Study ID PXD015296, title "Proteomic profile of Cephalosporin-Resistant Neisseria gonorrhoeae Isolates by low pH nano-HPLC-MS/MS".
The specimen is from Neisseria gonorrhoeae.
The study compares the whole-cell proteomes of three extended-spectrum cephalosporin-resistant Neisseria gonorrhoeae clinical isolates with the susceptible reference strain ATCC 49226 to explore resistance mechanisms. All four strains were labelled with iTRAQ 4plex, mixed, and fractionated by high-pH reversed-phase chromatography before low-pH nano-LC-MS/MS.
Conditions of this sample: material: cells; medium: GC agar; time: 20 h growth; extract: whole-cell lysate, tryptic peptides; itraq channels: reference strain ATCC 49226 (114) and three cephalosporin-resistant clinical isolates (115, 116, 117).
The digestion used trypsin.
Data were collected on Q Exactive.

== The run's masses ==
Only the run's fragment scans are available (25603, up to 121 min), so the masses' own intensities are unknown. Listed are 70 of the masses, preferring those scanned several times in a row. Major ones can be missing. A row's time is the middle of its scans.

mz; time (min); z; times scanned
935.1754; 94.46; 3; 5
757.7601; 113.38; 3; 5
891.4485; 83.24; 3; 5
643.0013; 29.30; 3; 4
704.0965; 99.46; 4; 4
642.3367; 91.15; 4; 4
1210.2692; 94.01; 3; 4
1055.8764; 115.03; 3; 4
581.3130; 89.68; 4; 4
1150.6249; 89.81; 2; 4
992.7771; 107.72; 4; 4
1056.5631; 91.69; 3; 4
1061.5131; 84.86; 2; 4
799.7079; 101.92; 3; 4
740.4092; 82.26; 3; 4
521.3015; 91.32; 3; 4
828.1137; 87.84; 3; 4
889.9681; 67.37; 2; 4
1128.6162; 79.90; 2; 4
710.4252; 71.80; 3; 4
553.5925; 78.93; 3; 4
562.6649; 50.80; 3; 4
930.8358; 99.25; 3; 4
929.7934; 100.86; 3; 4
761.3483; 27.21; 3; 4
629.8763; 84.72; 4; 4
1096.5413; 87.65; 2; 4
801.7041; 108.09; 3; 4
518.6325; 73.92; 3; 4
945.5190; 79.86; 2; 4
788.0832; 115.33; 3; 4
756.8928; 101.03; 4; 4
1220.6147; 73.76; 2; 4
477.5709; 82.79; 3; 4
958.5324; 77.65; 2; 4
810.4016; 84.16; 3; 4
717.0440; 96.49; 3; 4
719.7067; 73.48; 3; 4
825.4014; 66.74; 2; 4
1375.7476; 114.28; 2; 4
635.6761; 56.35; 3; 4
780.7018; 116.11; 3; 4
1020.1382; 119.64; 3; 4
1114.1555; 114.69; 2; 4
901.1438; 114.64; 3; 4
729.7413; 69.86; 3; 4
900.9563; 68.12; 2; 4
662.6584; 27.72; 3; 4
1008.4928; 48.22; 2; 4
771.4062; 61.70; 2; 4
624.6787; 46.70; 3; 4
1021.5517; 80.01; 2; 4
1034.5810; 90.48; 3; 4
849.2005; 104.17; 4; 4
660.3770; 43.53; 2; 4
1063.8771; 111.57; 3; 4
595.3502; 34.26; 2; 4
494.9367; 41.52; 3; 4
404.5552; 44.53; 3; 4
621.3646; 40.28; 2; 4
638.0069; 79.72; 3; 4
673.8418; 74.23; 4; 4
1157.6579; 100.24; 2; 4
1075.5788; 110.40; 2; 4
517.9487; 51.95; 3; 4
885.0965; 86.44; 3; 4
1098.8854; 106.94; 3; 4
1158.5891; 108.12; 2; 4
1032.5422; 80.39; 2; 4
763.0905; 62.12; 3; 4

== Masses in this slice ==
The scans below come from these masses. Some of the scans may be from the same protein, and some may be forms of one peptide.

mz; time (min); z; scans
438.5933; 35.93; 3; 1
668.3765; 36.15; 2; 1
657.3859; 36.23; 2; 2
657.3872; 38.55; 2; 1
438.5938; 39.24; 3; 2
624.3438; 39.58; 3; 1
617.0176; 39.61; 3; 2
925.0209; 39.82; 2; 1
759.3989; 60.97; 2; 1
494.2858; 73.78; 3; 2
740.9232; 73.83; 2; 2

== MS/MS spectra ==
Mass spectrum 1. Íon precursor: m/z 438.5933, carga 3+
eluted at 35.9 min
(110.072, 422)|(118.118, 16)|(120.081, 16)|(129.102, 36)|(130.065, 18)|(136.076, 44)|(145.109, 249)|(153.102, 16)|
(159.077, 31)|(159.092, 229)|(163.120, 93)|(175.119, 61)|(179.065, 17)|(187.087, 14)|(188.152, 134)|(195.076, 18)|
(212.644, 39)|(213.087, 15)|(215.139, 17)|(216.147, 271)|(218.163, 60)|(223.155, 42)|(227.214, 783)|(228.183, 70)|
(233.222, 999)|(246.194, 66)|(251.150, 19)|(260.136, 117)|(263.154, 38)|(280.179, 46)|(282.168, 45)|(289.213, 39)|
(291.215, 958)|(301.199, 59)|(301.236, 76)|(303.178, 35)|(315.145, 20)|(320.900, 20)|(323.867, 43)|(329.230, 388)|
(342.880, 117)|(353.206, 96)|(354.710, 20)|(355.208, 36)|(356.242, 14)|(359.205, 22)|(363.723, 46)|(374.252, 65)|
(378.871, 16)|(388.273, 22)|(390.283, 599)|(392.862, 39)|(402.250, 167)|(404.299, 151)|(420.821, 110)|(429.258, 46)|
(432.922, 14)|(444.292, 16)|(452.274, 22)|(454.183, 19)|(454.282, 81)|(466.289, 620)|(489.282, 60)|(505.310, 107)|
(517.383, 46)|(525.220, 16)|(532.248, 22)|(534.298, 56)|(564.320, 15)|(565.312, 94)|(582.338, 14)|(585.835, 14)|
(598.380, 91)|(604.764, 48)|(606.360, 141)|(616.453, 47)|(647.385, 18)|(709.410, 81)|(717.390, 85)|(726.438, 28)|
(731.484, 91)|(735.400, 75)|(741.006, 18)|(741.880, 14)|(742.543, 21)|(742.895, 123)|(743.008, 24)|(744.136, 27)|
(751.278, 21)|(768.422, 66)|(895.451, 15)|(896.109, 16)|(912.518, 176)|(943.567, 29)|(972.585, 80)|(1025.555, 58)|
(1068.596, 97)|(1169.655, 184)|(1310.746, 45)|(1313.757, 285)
Interpreted peaks: H immonium (110.07); tag ion (145.11); a1+ (188.15); b1+ (216.15); y1+ (291.22); a2+ (301.24); b2+ (329.23); b5++ (354.71); y2+ (390.28); precursor-NH3+++ (432.92); b3+ (466.29); y3+ (505.31); y4+ (606.36); y5-H2O+ (717.39); y5+ (735.40)
Proposed sequence: [iTRAQ4plex]-AIHIETDVK[iTRAQ4plex]
Reliability: confident
From: Electron transfer flavoprotein subunit beta (etfB, A0AB38HMB3)

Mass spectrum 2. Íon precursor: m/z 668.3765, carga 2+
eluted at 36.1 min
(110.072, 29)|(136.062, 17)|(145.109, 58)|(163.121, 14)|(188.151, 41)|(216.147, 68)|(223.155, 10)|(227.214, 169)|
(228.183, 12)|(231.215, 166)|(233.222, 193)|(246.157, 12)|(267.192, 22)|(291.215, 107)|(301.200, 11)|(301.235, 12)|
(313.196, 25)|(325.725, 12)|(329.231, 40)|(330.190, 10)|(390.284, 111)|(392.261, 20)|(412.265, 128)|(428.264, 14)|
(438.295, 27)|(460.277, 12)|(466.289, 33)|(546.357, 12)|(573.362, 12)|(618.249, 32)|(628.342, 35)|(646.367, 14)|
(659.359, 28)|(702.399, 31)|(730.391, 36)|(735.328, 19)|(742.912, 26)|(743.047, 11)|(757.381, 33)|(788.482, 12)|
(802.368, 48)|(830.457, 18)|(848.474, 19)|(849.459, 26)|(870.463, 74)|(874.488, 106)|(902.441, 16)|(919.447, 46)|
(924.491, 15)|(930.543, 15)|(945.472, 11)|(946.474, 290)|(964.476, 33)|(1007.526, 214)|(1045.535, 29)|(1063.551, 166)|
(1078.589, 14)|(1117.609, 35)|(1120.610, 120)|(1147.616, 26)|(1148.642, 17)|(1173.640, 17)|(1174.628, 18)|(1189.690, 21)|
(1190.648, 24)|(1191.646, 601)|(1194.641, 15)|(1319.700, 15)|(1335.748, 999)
Compared with scan 1, this peptide measures about 21.98 Da heavier. Shared peaks include that scan's b1+, b2+, b3+, y1+ and y2+. Shifted by that mass: scan 1's y4+ to 628.34, y5+ to 757.38.
Interpreted peaks: H immonium (110.07); tag ion (145.11); a1+ (188.15); b1+ (216.15); y1+ (291.22); a2+ (301.24); b2+ (329.23); y2+ (390.28); a3+ (438.30); b3+ (466.29); y4+ (628.34); y5+ (757.38); y6+ (870.46); b7+ (946.47); y7+ (1007.53); b8+ (1045.54); y8+ (1120.61); precursor+ (1335.75)
Proposed sequence: [iTRAQ4plex]-AIHIETDVK[iTRAQ4plex] with a sodium ion in place of a proton (+21.982 Da); the site is not settled
Reliability: probable
From: Electron transfer flavoprotein subunit beta (etfB, A0AB38HMB3)

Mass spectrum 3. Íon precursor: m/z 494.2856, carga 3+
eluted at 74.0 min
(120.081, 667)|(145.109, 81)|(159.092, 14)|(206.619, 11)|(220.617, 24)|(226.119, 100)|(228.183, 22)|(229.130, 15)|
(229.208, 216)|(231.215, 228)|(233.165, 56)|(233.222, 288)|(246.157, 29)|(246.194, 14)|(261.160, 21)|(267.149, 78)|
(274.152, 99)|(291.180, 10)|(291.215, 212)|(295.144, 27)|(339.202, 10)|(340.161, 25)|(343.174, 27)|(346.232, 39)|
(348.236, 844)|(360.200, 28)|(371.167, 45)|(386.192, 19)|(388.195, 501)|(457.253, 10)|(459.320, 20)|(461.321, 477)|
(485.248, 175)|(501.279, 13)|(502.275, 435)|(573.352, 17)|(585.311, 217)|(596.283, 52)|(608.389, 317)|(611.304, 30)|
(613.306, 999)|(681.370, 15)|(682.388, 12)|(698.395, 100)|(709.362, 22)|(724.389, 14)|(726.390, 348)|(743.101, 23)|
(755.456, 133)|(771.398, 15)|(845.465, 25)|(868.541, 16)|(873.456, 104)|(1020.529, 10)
Interpreted peaks: F immonium (120.08); tag ion (145.11); internal PQ (226.12); internal IF-CO (233.17); a1+ (246.16); internal IF (261.16); internal FF-CO (267.15); b1+ (274.15); y1+ (291.22); internal FF (295.14); internal PQI (339.20); internal NPQ (340.16); y2+ (348.24); a2+ (360.20); b2-NH3+ (371.17); b2+ (388.20); a3+ (457.25); y3+ (461.32); b3+ (485.25); a4+ (585.31); b4-NH3+ (596.28); y4+ (608.39); b4+ (613.31); a5+ (698.40); b5-NH3+ (709.36); b5+ (726.39); y5+ (755.46); a6+ (845.47); y6+ (868.54); b6+ (873.46); b7+ (1020.53)
Proposed sequence: [iTRAQ4plex]-ENPQIFFLGK[iTRAQ4plex]
Reliability: confident
From: Electron transfer flavoprotein subunit beta (etfB, A0AB38HMB3)

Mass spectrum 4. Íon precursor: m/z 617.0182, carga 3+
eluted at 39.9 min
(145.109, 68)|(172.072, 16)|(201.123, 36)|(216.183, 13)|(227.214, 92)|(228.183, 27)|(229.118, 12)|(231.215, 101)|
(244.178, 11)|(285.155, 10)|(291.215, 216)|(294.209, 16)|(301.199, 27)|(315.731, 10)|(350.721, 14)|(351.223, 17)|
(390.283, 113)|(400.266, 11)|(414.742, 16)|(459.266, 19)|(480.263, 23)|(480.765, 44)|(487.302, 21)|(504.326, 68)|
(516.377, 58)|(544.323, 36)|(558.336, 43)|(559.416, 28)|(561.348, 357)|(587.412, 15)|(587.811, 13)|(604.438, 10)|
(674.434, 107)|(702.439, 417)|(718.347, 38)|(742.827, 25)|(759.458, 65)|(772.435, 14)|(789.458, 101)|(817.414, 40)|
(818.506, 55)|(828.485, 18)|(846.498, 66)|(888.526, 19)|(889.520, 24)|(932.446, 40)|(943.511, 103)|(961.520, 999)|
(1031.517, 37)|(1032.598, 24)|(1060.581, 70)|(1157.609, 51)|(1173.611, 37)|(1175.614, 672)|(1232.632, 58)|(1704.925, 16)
Interpreted peaks: tag ion (145.11); internal GN (172.07); internal DI-CO (201.12); a1+ (216.18); internal DI (229.12); b1+ (244.18); internal IGN (285.16); y1+ (291.22); b3++ (294.21); y2+ (390.28); b6-H2O++ (414.74); internal K[iTRAQ4plex]AD (459.27); y3-NH3+ (487.30); y3+ (504.33); b2+ (516.38); y4-NH3+ (544.32); a3+ (559.42); y4+ (561.35); b3+ (587.41); y5+ (674.43); b4+ (702.44); b5+ (759.46); y6-NH3+ (772.44); y6+ (789.46); b6-H2O+ (828.49); b6+ (846.50); y7+ (888.53); b7-H2O+ (943.51); b7+ (961.52); a8+ (1032.60); b8+ (1060.58); b9-H2O+ (1157.61); b9+ (1175.61)
Proposed sequence: [iTRAQ4plex]-VK[iTRAQ4plex]ADGSDVDIGNVK[iTRAQ4plex]
Reliability: confident
From: Electron transfer flavoprotein subunit beta (etfB, A0AB38HMB3)

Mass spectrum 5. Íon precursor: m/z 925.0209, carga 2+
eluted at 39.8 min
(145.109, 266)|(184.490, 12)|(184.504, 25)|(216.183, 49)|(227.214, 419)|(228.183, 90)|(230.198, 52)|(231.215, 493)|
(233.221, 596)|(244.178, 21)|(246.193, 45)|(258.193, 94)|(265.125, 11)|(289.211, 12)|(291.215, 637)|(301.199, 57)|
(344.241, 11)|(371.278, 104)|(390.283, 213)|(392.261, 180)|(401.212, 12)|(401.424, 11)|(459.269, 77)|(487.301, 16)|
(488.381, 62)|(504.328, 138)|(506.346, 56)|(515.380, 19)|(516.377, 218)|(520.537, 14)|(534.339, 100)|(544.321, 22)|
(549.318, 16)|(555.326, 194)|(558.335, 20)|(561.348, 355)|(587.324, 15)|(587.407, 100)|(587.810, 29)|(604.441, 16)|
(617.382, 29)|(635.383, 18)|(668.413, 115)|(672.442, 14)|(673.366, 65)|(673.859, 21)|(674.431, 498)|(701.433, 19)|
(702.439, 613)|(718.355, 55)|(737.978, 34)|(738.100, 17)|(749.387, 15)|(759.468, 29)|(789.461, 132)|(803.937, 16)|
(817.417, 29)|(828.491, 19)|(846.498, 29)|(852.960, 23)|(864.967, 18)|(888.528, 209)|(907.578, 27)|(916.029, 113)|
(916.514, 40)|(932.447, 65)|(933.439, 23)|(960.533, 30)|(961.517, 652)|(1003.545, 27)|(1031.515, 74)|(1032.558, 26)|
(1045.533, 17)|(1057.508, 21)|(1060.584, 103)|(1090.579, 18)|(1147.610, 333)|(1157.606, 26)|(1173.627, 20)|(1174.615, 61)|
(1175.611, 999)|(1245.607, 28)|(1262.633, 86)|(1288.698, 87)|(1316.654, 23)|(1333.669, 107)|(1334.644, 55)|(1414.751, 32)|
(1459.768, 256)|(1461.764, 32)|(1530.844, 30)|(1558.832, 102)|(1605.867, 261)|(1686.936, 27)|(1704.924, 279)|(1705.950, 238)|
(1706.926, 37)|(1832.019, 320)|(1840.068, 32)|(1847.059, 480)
Same neutral mass as scan 4, in a different charge state and at about the same time. Shared peaks include scan 4's b9+, y1+, y2+, y3+, y4+, y5+, y6+ and y7+.
Interpreted peaks: tag ion (145.11); a1+ (216.18); b1+ (244.18); y1+ (291.22); internal K[iTRAQ4plex]A (344.24); y2+ (390.28); internal K[iTRAQ4plex]AD (459.27); y3-NH3+ (487.30); a2+ (488.38); y3+ (504.33); b2+ (516.38); y4-NH3+ (544.32); y4+ (561.35); b3+ (587.41); b11++ (673.37); y5+ (674.43); b4+ (702.44); b5+ (759.47); y6+ (789.46); b6-H2O+ (828.49); b6+ (846.50); y7+ (888.53); precursor-H2O++ (916.03); precursor-NH3++ (916.51); b7+ (961.52); y8+ (1003.55); b8+ (1060.58); y9+ (1090.58); y10+ (1147.61); b9-H2O+ (1157.61); b9+ (1175.61); y11-NH3+ (1245.61); y11+ (1262.63); b10+ (1288.70); y12-NH3+ (1316.65); y12+ (1333.67); b12+ (1459.77); a13+ (1530.84); b13+ (1558.83); y13+ (1605.87)
Proposed sequence: [iTRAQ4plex]-VK[iTRAQ4plex]ADGSDVDIGNVK[iTRAQ4plex]
Reliability: confident
From: Electron transfer flavoprotein subunit beta (etfB, A0AB38HMB3)

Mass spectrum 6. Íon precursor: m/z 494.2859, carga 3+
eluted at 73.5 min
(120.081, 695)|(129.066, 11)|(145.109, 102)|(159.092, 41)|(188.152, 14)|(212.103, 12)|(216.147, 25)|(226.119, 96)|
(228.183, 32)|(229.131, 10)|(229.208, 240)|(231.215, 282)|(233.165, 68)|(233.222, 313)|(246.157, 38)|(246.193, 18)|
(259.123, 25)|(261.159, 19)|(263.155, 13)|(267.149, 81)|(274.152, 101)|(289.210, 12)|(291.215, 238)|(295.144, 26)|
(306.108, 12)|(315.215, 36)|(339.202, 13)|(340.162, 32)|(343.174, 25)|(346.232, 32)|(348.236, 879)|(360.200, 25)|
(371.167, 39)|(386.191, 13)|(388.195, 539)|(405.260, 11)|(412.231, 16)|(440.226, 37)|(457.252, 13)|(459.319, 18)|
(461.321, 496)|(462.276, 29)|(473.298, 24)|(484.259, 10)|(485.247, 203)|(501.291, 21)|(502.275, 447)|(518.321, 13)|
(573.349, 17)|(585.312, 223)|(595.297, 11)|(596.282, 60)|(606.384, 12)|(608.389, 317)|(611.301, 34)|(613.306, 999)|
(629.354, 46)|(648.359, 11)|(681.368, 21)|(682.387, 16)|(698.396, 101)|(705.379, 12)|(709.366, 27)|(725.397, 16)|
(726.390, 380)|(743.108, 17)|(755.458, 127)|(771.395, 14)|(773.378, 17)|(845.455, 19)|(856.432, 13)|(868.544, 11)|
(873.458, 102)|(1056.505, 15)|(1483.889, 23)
The same precursor as scan 3. The peaks in common include that scan's b5+, b6+, y1+, y2+, y3+, y4+, y5+ and y6+.
Interpreted peaks: F immonium (120.08); tag ion (145.11); internal NP (212.10); internal PQ (226.12); internal IF-CO (233.17); a1+ (246.16); internal IF (261.16); internal FF-CO (267.15); b1+ (274.15); y1+ (291.22); internal FF (295.14); internal PQI (339.20); internal NPQ (340.16); y2+ (348.24); a2+ (360.20); b2-NH3+ (371.17); b2+ (388.20); a3+ (457.25); y3+ (461.32); b3+ (485.25); a4+ (585.31); b4-H2O+ (595.30); b4-NH3+ (596.28); y4+ (608.39); b4+ (613.31); a5+ (698.40); b5-NH3+ (709.37); b5+ (726.39); y5+ (755.46); b6-NH3+ (856.43); y6+ (868.54); b6+ (873.46)
Proposed sequence: [iTRAQ4plex]-ENPQIFFLGK[iTRAQ4plex]
Reliability: confident
From: Electron transfer flavoprotein subunit beta (etfB, A0AB38HMB3)

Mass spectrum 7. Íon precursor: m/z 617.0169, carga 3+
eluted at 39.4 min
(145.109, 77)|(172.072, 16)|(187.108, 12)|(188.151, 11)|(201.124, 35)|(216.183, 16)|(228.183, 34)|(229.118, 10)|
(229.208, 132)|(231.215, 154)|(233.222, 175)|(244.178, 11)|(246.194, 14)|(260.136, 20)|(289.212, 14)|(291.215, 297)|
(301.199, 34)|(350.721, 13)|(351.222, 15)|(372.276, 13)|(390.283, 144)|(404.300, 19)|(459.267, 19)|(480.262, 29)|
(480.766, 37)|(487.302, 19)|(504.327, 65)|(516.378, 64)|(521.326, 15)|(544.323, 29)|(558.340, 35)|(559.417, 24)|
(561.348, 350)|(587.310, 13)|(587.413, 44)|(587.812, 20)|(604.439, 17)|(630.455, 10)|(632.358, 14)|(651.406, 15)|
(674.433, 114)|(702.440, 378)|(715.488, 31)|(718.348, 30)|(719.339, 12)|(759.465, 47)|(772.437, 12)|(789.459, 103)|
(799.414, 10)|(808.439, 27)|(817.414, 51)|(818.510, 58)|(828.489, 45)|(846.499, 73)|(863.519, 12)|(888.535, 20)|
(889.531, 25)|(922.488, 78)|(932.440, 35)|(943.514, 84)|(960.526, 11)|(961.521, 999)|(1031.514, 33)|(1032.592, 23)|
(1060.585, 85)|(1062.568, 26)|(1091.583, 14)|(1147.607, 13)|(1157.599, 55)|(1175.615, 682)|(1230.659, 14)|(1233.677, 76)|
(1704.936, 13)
Same neutral mass as scan 5, at another charge and at about the same time. The peaks in common include scan 5's y1+, y2+, y3+, y4+, y5+, y6+, y7+ and y10+.
Interpreted peaks: tag ion (145.11); internal GN (172.07); internal DI-CO (201.12); a1+ (216.18); internal DI (229.12); b1+ (244.18); y1+ (291.22); y2-H2O+ (372.28); y2+ (390.28); internal K[iTRAQ4plex]AD (459.27); y3-NH3+ (487.30); y3+ (504.33); b2+ (516.38); y4-NH3+ (544.32); a3+ (559.42); y4+ (561.35); b3+ (587.41); y5+ (674.43); b4+ (702.44); b5+ (759.47); y6-NH3+ (772.44); y6+ (789.46); b6-H2O+ (828.49); b6+ (846.50); y7+ (888.54); b7-H2O+ (943.51); b7+ (961.52); a8+ (1032.59); b8+ (1060.59); y10+ (1147.61); b9-H2O+ (1157.60); b9+ (1175.62)
Proposed sequence: [iTRAQ4plex]-VK[iTRAQ4plex]ADGSDVDIGNVK[iTRAQ4plex]
Reliability: confident
From: Electron transfer flavoprotein subunit beta (etfB, A0AB38HMB3)

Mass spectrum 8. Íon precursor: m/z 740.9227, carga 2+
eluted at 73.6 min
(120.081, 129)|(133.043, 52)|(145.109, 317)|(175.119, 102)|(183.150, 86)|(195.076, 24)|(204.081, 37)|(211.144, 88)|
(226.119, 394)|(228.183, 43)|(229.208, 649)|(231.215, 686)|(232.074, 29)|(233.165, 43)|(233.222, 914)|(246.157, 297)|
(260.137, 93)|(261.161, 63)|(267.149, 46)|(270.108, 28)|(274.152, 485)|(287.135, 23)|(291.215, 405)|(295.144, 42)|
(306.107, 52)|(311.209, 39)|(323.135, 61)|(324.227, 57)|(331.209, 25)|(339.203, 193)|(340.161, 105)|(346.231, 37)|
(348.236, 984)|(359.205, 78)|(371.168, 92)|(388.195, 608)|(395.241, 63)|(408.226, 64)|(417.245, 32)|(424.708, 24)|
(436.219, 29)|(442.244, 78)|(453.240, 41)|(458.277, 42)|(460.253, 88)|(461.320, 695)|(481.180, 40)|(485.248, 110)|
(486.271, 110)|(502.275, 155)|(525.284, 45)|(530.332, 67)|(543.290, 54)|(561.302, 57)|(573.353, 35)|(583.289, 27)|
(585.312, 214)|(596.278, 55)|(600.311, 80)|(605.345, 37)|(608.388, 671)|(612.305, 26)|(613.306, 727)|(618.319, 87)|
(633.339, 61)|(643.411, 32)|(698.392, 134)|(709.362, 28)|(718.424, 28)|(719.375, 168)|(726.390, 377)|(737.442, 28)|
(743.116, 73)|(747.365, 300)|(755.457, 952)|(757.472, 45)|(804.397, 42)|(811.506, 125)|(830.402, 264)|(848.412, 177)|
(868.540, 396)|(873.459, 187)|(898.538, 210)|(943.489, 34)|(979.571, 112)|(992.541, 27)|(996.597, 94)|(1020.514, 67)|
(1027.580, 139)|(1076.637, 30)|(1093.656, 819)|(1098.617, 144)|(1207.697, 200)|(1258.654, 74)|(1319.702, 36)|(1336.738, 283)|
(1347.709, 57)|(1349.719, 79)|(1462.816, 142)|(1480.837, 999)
The same neutral mass as scan 3, at another charge and at about the same time. Recurring here: that scan's b5+, b6+, y1+, y2+, y3+, y4+, y5+ and y6+.
Interpreted peaks: F immonium (120.08); tag ion (145.11); internal PQ (226.12); internal IF-CO (233.17); a1+ (246.16); internal IF (261.16); internal FF-CO (267.15); b1+ (274.15); y1+ (291.22); internal FF (295.14); y2-NH3+ (331.21); internal PQI (339.20); internal NPQ (340.16); y2+ (348.24); b2-NH3+ (371.17); b2+ (388.20); internal IFF (408.23); y3+ (461.32); b3+ (485.25); internal PQIF (486.27); a4+ (585.31); b4-NH3+ (596.28); y4+ (608.39); b4+ (613.31); internal PQIFF (633.34); a5+ (698.39); b5-NH3+ (709.36); b5+ (726.39); y5+ (755.46); y6+ (868.54); b6+ (873.46); y7-NH3+ (979.57); y7+ (996.60); y8+ (1093.66); y9+ (1207.70); precursor+ (1480.84)
Proposed sequence: [iTRAQ4plex]-ENPQIFFLGK[iTRAQ4plex]
Reliability: confident
From: Electron transfer flavoprotein subunit beta (etfB, A0AB38HMB3)
Likely also present: [iTRAQ4plex]-DVTTGETLC[Carbamidomethyl]AESAPIILER/3 at m/z 740.38, with y1+ (175.12); b2+ (359.21); y3+ (417.25); b3+ (460.25); y4+ (530.33); b4+ (561.30); b5+ (618.32); y5+ (643.41); b6+ (747.37); y7+ (811.51); b7+ (848.41); y8+ (898.54); y9+ (1027.58); y10+ (1098.62); y11+ (1258.65)

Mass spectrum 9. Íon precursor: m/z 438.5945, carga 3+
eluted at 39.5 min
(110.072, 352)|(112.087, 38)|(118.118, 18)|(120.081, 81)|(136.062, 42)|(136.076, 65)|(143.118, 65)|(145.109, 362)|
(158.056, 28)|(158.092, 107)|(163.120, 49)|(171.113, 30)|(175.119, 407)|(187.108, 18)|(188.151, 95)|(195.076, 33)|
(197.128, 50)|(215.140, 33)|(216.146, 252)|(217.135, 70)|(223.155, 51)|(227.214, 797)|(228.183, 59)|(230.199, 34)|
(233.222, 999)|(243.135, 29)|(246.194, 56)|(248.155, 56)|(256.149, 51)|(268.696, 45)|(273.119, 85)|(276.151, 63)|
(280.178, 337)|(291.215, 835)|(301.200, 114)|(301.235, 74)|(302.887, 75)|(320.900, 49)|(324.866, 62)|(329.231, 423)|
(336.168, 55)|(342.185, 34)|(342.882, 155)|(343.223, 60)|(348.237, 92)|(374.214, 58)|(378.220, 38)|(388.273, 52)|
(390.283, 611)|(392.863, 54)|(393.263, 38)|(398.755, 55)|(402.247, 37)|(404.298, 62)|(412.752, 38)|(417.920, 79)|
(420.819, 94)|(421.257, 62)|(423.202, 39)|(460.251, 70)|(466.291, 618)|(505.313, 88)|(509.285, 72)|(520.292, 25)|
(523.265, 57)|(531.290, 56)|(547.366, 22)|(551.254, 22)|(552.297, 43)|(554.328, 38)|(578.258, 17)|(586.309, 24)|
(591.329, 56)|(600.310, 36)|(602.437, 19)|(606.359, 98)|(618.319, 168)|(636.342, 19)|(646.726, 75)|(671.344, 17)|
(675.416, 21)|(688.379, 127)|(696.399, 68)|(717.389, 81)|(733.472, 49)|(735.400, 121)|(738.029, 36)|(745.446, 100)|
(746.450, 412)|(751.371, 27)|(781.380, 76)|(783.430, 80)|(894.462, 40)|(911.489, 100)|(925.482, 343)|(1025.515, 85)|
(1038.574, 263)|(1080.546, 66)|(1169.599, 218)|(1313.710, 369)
The same precursor as scan 1, but 4 min later. Recurring here: scan 1's b1+, b2+, b3+, y1+, y2+, y3+, y4+ and y5+.
Interpreted peaks: H immonium (110.07); tag ion (145.11); a1+ (188.15); b1+ (216.15); y1+ (291.22); a2+ (301.24); b2+ (329.23); y2+ (390.28); b3+ (466.29); y3+ (505.31); y4+ (606.36); y5-H2O+ (717.39); y5+ (735.40)
Proposed sequence: [iTRAQ4plex]-AIHIETDVK[iTRAQ4plex]
Reliability: confident
From: Electron transfer flavoprotein subunit beta (etfB, A0AB38HMB3)

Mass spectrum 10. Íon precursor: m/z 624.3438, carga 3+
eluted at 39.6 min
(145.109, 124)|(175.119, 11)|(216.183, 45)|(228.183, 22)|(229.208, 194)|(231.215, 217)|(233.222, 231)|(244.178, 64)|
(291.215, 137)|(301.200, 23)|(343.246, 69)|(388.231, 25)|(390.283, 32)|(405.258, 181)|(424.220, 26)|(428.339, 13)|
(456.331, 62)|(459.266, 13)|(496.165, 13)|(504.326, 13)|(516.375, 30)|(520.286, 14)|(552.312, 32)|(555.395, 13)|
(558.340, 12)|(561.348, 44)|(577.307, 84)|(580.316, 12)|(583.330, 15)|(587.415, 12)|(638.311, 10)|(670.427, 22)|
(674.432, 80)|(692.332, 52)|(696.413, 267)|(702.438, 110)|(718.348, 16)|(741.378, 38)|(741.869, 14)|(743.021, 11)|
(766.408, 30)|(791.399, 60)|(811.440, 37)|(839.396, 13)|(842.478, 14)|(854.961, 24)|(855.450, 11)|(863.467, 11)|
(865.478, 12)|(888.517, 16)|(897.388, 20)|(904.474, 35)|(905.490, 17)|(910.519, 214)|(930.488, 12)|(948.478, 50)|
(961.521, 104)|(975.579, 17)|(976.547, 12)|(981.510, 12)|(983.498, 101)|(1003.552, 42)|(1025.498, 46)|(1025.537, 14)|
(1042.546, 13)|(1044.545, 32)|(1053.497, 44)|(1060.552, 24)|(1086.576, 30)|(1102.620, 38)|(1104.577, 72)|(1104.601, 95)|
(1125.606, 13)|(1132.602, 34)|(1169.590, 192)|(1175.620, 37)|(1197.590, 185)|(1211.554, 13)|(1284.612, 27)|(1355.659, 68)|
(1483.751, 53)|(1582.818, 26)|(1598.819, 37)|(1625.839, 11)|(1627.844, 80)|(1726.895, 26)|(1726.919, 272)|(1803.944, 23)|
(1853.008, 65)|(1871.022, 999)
Interpreted peaks: no assignments
Proposed sequence: unassigned

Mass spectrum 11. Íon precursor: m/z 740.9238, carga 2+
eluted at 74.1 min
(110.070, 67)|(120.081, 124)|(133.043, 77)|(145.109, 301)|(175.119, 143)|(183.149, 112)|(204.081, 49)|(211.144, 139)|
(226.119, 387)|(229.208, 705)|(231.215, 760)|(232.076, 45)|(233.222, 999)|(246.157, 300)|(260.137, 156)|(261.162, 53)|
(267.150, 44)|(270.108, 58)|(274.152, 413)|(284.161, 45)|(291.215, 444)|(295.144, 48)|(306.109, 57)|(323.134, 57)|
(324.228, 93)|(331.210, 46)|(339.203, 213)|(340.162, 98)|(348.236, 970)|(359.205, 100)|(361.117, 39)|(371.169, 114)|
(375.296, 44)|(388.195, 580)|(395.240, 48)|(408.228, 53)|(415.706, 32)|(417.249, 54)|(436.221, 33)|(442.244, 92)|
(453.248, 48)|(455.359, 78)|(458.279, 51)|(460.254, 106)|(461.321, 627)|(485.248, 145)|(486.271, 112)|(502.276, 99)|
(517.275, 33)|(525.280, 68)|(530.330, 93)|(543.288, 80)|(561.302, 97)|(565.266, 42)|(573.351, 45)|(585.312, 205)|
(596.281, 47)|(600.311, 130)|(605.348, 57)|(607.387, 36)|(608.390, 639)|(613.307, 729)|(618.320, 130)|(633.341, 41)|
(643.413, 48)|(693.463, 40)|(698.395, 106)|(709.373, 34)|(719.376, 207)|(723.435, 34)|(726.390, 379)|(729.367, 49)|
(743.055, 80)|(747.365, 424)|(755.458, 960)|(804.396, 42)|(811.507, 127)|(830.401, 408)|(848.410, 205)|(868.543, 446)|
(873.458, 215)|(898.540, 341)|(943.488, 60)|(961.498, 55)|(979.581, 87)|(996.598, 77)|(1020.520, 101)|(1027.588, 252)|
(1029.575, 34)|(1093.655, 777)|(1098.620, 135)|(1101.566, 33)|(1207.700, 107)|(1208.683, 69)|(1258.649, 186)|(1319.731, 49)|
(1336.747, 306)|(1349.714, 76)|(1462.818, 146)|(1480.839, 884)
The same neutral mass as scan 3, in a different charge state and at about the same time. Shared peaks include scan 3's b6+, b7+, y1+, y2+, y3+, y4+, y5+ and y6+.
Interpreted peaks: F immonium (120.08); tag ion (145.11); internal PQ (226.12); a1+ (246.16); internal IF (261.16); internal FF-CO (267.15); b1+ (274.15); y1+ (291.22); internal FF (295.14); y2-NH3+ (331.21); internal PQI (339.20); internal NPQ (340.16); y2+ (348.24); b2-NH3+ (371.17); b2+ (388.20); internal IFF (408.23); internal NPQI (453.25); y3+ (461.32); b3+ (485.25); internal PQIF (486.27); a4+ (585.31); b4-NH3+ (596.28); y4+ (608.39); b4+ (613.31); internal PQIFF (633.34); a5+ (698.40); b5+ (726.39); y5+ (755.46); y6+ (868.54); b6+ (873.46); y7-NH3+ (979.58); y7+ (996.60); b7+ (1020.52); y8+ (1093.66); y9+ (1207.70); precursor+ (1480.84)
Proposed sequence: [iTRAQ4plex]-ENPQIFFLGK[iTRAQ4plex]
Reliability: confident
From: Electron transfer flavoprotein subunit beta (etfB, A0AB38HMB3)
Likely also present: [iTRAQ4plex]-DVTTGETLC[Carbamidomethyl]AESAPIILER/3 at m/z 740.38, with y1+ (175.12); b2+ (359.21); y3+ (417.25); b3+ (460.25); y4+ (530.33); b4+ (561.30); b5+ (618.32); y5+ (643.41); b6+ (747.37); y7+ (811.51); b7+ (848.41); y8+ (898.54); b8+ (961.50); y10+ (1098.62); y11+ (1258.65)

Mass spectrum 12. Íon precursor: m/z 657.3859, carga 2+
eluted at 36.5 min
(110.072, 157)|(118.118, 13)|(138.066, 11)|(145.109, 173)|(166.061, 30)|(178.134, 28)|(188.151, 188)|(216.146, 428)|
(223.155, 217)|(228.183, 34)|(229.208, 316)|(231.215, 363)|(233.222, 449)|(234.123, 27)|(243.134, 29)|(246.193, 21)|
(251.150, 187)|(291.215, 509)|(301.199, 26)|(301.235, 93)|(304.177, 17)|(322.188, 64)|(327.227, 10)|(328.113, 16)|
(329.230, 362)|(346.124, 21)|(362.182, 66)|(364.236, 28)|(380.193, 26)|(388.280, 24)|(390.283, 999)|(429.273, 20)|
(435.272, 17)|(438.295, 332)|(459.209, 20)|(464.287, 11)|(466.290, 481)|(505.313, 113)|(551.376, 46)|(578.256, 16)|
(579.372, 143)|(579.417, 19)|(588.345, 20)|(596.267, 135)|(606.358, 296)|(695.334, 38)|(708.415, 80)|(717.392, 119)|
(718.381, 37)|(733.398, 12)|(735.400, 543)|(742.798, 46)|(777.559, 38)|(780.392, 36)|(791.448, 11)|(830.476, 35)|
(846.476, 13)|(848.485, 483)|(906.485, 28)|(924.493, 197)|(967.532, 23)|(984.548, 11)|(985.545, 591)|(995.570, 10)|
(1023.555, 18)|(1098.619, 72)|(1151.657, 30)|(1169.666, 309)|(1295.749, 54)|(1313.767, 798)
The same neutral mass as scan 1, in a different charge state. Shared peaks include scan 1's b1+, b2+, b3+, y1+, y2+, y3+, y4+ and y5+.
Interpreted peaks: H immonium (110.07); tag ion (145.11); a1+ (188.15); b1+ (216.15); internal IH-CO (223.16); internal IE (243.13); internal IH (251.15); y1+ (291.22); a2+ (301.24); internal ETD-H2O (328.11); b2+ (329.23); internal ETD (346.12); internal HIE-H2O (362.18); internal IHI (364.24); internal HIE (380.19); y2+ (390.28); a3+ (438.30); internal IETD (459.21); b3+ (466.29); y3+ (505.31); a4+ (551.38); b4+ (579.37); y4-H2O+ (588.35); y4+ (606.36); b5+ (708.42); y5-H2O+ (717.39); y5-NH3+ (718.38); y5+ (735.40); b6-H2O+ (791.45); y6-H2O+ (830.48); y6+ (848.49); b7-H2O+ (906.49); b7+ (924.49); y7-H2O+ (967.53); y7+ (985.55); a8+ (995.57); b8+ (1023.56); y8+ (1098.62); precursor+ (1313.77)
Proposed sequence: [iTRAQ4plex]-AIHIETDVK[iTRAQ4plex]
Reliability: confident
From: Electron transfer flavoprotein subunit beta (etfB, A0AB38HMB3)

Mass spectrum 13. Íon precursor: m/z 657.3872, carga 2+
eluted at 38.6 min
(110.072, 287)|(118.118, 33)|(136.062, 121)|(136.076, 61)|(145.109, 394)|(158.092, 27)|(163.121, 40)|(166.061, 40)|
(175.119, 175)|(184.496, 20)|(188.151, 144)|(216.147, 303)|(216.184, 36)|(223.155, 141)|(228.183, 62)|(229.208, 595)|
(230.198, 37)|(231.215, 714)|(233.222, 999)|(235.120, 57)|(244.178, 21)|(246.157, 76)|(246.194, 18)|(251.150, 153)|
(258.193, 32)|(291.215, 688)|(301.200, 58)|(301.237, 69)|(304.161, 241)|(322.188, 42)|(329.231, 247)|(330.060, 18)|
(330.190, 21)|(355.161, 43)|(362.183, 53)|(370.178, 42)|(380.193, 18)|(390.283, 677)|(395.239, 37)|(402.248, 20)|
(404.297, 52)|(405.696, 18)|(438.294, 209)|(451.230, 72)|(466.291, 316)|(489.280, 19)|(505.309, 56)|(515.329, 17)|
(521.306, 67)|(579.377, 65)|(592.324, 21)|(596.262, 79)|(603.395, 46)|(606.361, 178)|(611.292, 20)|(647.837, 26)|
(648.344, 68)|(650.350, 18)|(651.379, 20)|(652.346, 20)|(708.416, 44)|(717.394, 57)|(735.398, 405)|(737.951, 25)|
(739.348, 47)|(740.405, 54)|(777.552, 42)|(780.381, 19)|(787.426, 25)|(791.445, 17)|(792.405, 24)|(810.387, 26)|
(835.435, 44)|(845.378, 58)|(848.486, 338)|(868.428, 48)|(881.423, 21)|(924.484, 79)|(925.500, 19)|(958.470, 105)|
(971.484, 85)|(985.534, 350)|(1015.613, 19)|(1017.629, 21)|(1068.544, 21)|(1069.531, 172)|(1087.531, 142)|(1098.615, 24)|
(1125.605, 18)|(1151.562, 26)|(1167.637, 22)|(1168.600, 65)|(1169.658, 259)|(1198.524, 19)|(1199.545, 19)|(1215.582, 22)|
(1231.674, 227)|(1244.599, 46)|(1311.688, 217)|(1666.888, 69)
Same neutral mass as scan 1, at another charge, but 3 min later. Recurring here: that scan's b1+, b2+, b3+, y1+, y2+, y3+, y4+ and y5+.
Interpreted peaks: H immonium (110.07); tag ion (145.11); a1+ (188.15); b1+ (216.15); y1+ (291.22); a2+ (301.24); b2+ (329.23); internal HIE-H2O (362.18); internal HIE (380.19); y2+ (390.28); a3+ (438.29); b3+ (466.29); y3+ (505.31); b4+ (579.38); y4+ (606.36); b5+ (708.42); y5-H2O+ (717.39); y5+ (735.40); b6-H2O+ (791.45); y6+ (848.49); b7+ (924.48); y7+ (985.53); y8+ (1098.62)
Proposed sequence: [iTRAQ4plex]-AIHIETDVK[iTRAQ4plex]
Reliability: confident
From: Electron transfer flavoprotein subunit beta (etfB, A0AB38HMB3)
Likely also present: [iTRAQ4plex]-VSFNAETEK[iTRAQ4plex]/2 at m/z 656.85, with y3+ (521.31); b4+ (592.32); y4+ (650.35); b6+ (792.41); y8+ (1069.53)

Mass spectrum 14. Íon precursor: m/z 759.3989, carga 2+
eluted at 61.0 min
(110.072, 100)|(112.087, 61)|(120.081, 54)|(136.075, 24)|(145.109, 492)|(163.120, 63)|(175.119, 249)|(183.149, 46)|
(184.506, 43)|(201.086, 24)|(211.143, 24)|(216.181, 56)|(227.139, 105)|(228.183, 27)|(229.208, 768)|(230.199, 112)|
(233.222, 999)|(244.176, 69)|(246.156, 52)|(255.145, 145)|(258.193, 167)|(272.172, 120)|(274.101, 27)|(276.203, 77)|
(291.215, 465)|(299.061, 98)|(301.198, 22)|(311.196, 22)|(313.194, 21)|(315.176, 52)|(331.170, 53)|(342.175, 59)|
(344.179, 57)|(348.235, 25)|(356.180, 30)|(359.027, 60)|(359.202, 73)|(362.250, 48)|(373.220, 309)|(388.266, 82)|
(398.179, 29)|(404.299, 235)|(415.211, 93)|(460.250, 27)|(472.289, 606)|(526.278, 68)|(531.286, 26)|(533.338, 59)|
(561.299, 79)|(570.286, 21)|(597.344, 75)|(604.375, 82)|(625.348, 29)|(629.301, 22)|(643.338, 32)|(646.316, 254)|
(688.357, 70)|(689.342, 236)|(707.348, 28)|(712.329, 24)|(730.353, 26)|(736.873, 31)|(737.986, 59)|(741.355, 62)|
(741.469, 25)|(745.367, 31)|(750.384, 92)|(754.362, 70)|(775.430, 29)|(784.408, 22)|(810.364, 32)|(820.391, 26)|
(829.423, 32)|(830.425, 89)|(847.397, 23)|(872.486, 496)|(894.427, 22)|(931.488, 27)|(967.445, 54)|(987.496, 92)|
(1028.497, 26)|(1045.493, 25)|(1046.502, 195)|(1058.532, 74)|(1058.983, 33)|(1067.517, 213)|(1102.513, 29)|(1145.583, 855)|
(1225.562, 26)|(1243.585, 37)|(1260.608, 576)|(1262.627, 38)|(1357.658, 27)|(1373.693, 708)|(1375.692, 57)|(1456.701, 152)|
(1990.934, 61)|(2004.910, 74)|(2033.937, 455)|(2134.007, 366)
Interpreted peaks: R-NH3 immonium (112.09); tag ion (145.11); y1+ (175.12); a1+ (230.20); y2-NH3+ (255.15); b1+ (258.19); y2+ (272.17); internal DSA (274.10); y3-NH3+ (342.18); y3+ (359.20); b2+ (373.22); b3+ (460.25); y4+ (472.29); b4+ (531.29); y5-NH3+ (570.29); b5+ (646.32); y6+ (688.36); precursor-H2O++ (750.38); b7+ (830.43); y8+ (872.49); b8+ (931.49); y9+ (987.50); b9-H2O+ (1028.50); b9+ (1046.50); y10+ (1058.53); y11+ (1145.58); y12-NH3+ (1243.59); y12+ (1260.61)
Proposed sequence: [iTRAQ4plex]-LDSADLATDISPR
Reliability: confident
From: Electron transfer flavoprotein subunit beta (etfB, A0AB38HMB3)

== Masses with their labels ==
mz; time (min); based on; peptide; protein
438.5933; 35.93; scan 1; [iTRAQ4plex]-AIHIETDVK[iTRAQ4plex]; etfB
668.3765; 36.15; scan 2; [iTRAQ4plex]-AIHIETDVK[iTRAQ4plex] and a sodium ion in place of a proton (+21.982 Da), position not fixed by the fragments; etfB
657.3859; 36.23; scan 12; [iTRAQ4plex]-AIHIETDVK[iTRAQ4plex]; etfB
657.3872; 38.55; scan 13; [iTRAQ4plex]-AIHIETDVK[iTRAQ4plex]; etfB
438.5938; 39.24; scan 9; [iTRAQ4plex]-AIHIETDVK[iTRAQ4plex]; etfB
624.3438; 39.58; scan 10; unassigned; -
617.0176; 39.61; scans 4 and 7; [iTRAQ4plex]-VK[iTRAQ4plex]ADGSDVDIGNVK[iTRAQ4plex]; etfB
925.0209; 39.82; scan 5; [iTRAQ4plex]-VK[iTRAQ4plex]ADGSDVDIGNVK[iTRAQ4plex]; etfB
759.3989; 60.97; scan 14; [iTRAQ4plex]-LDSADLATDISPR; etfB
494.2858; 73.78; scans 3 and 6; [iTRAQ4plex]-ENPQIFFLGK[iTRAQ4plex]; etfB
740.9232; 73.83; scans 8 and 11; [iTRAQ4plex]-ENPQIFFLGK[iTRAQ4plex]; etfB

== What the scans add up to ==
- Scans 1, 2, 3, 4, 5, 6, 7, 8, 9, 11, 12, 13 and 14: 4 peptides of Electron transfer flavoprotein subunit beta (etfB, A0AB38HMB3). These scans cover residues 19-32, 83-91, 108-117 and 202-214 of its 249 residues.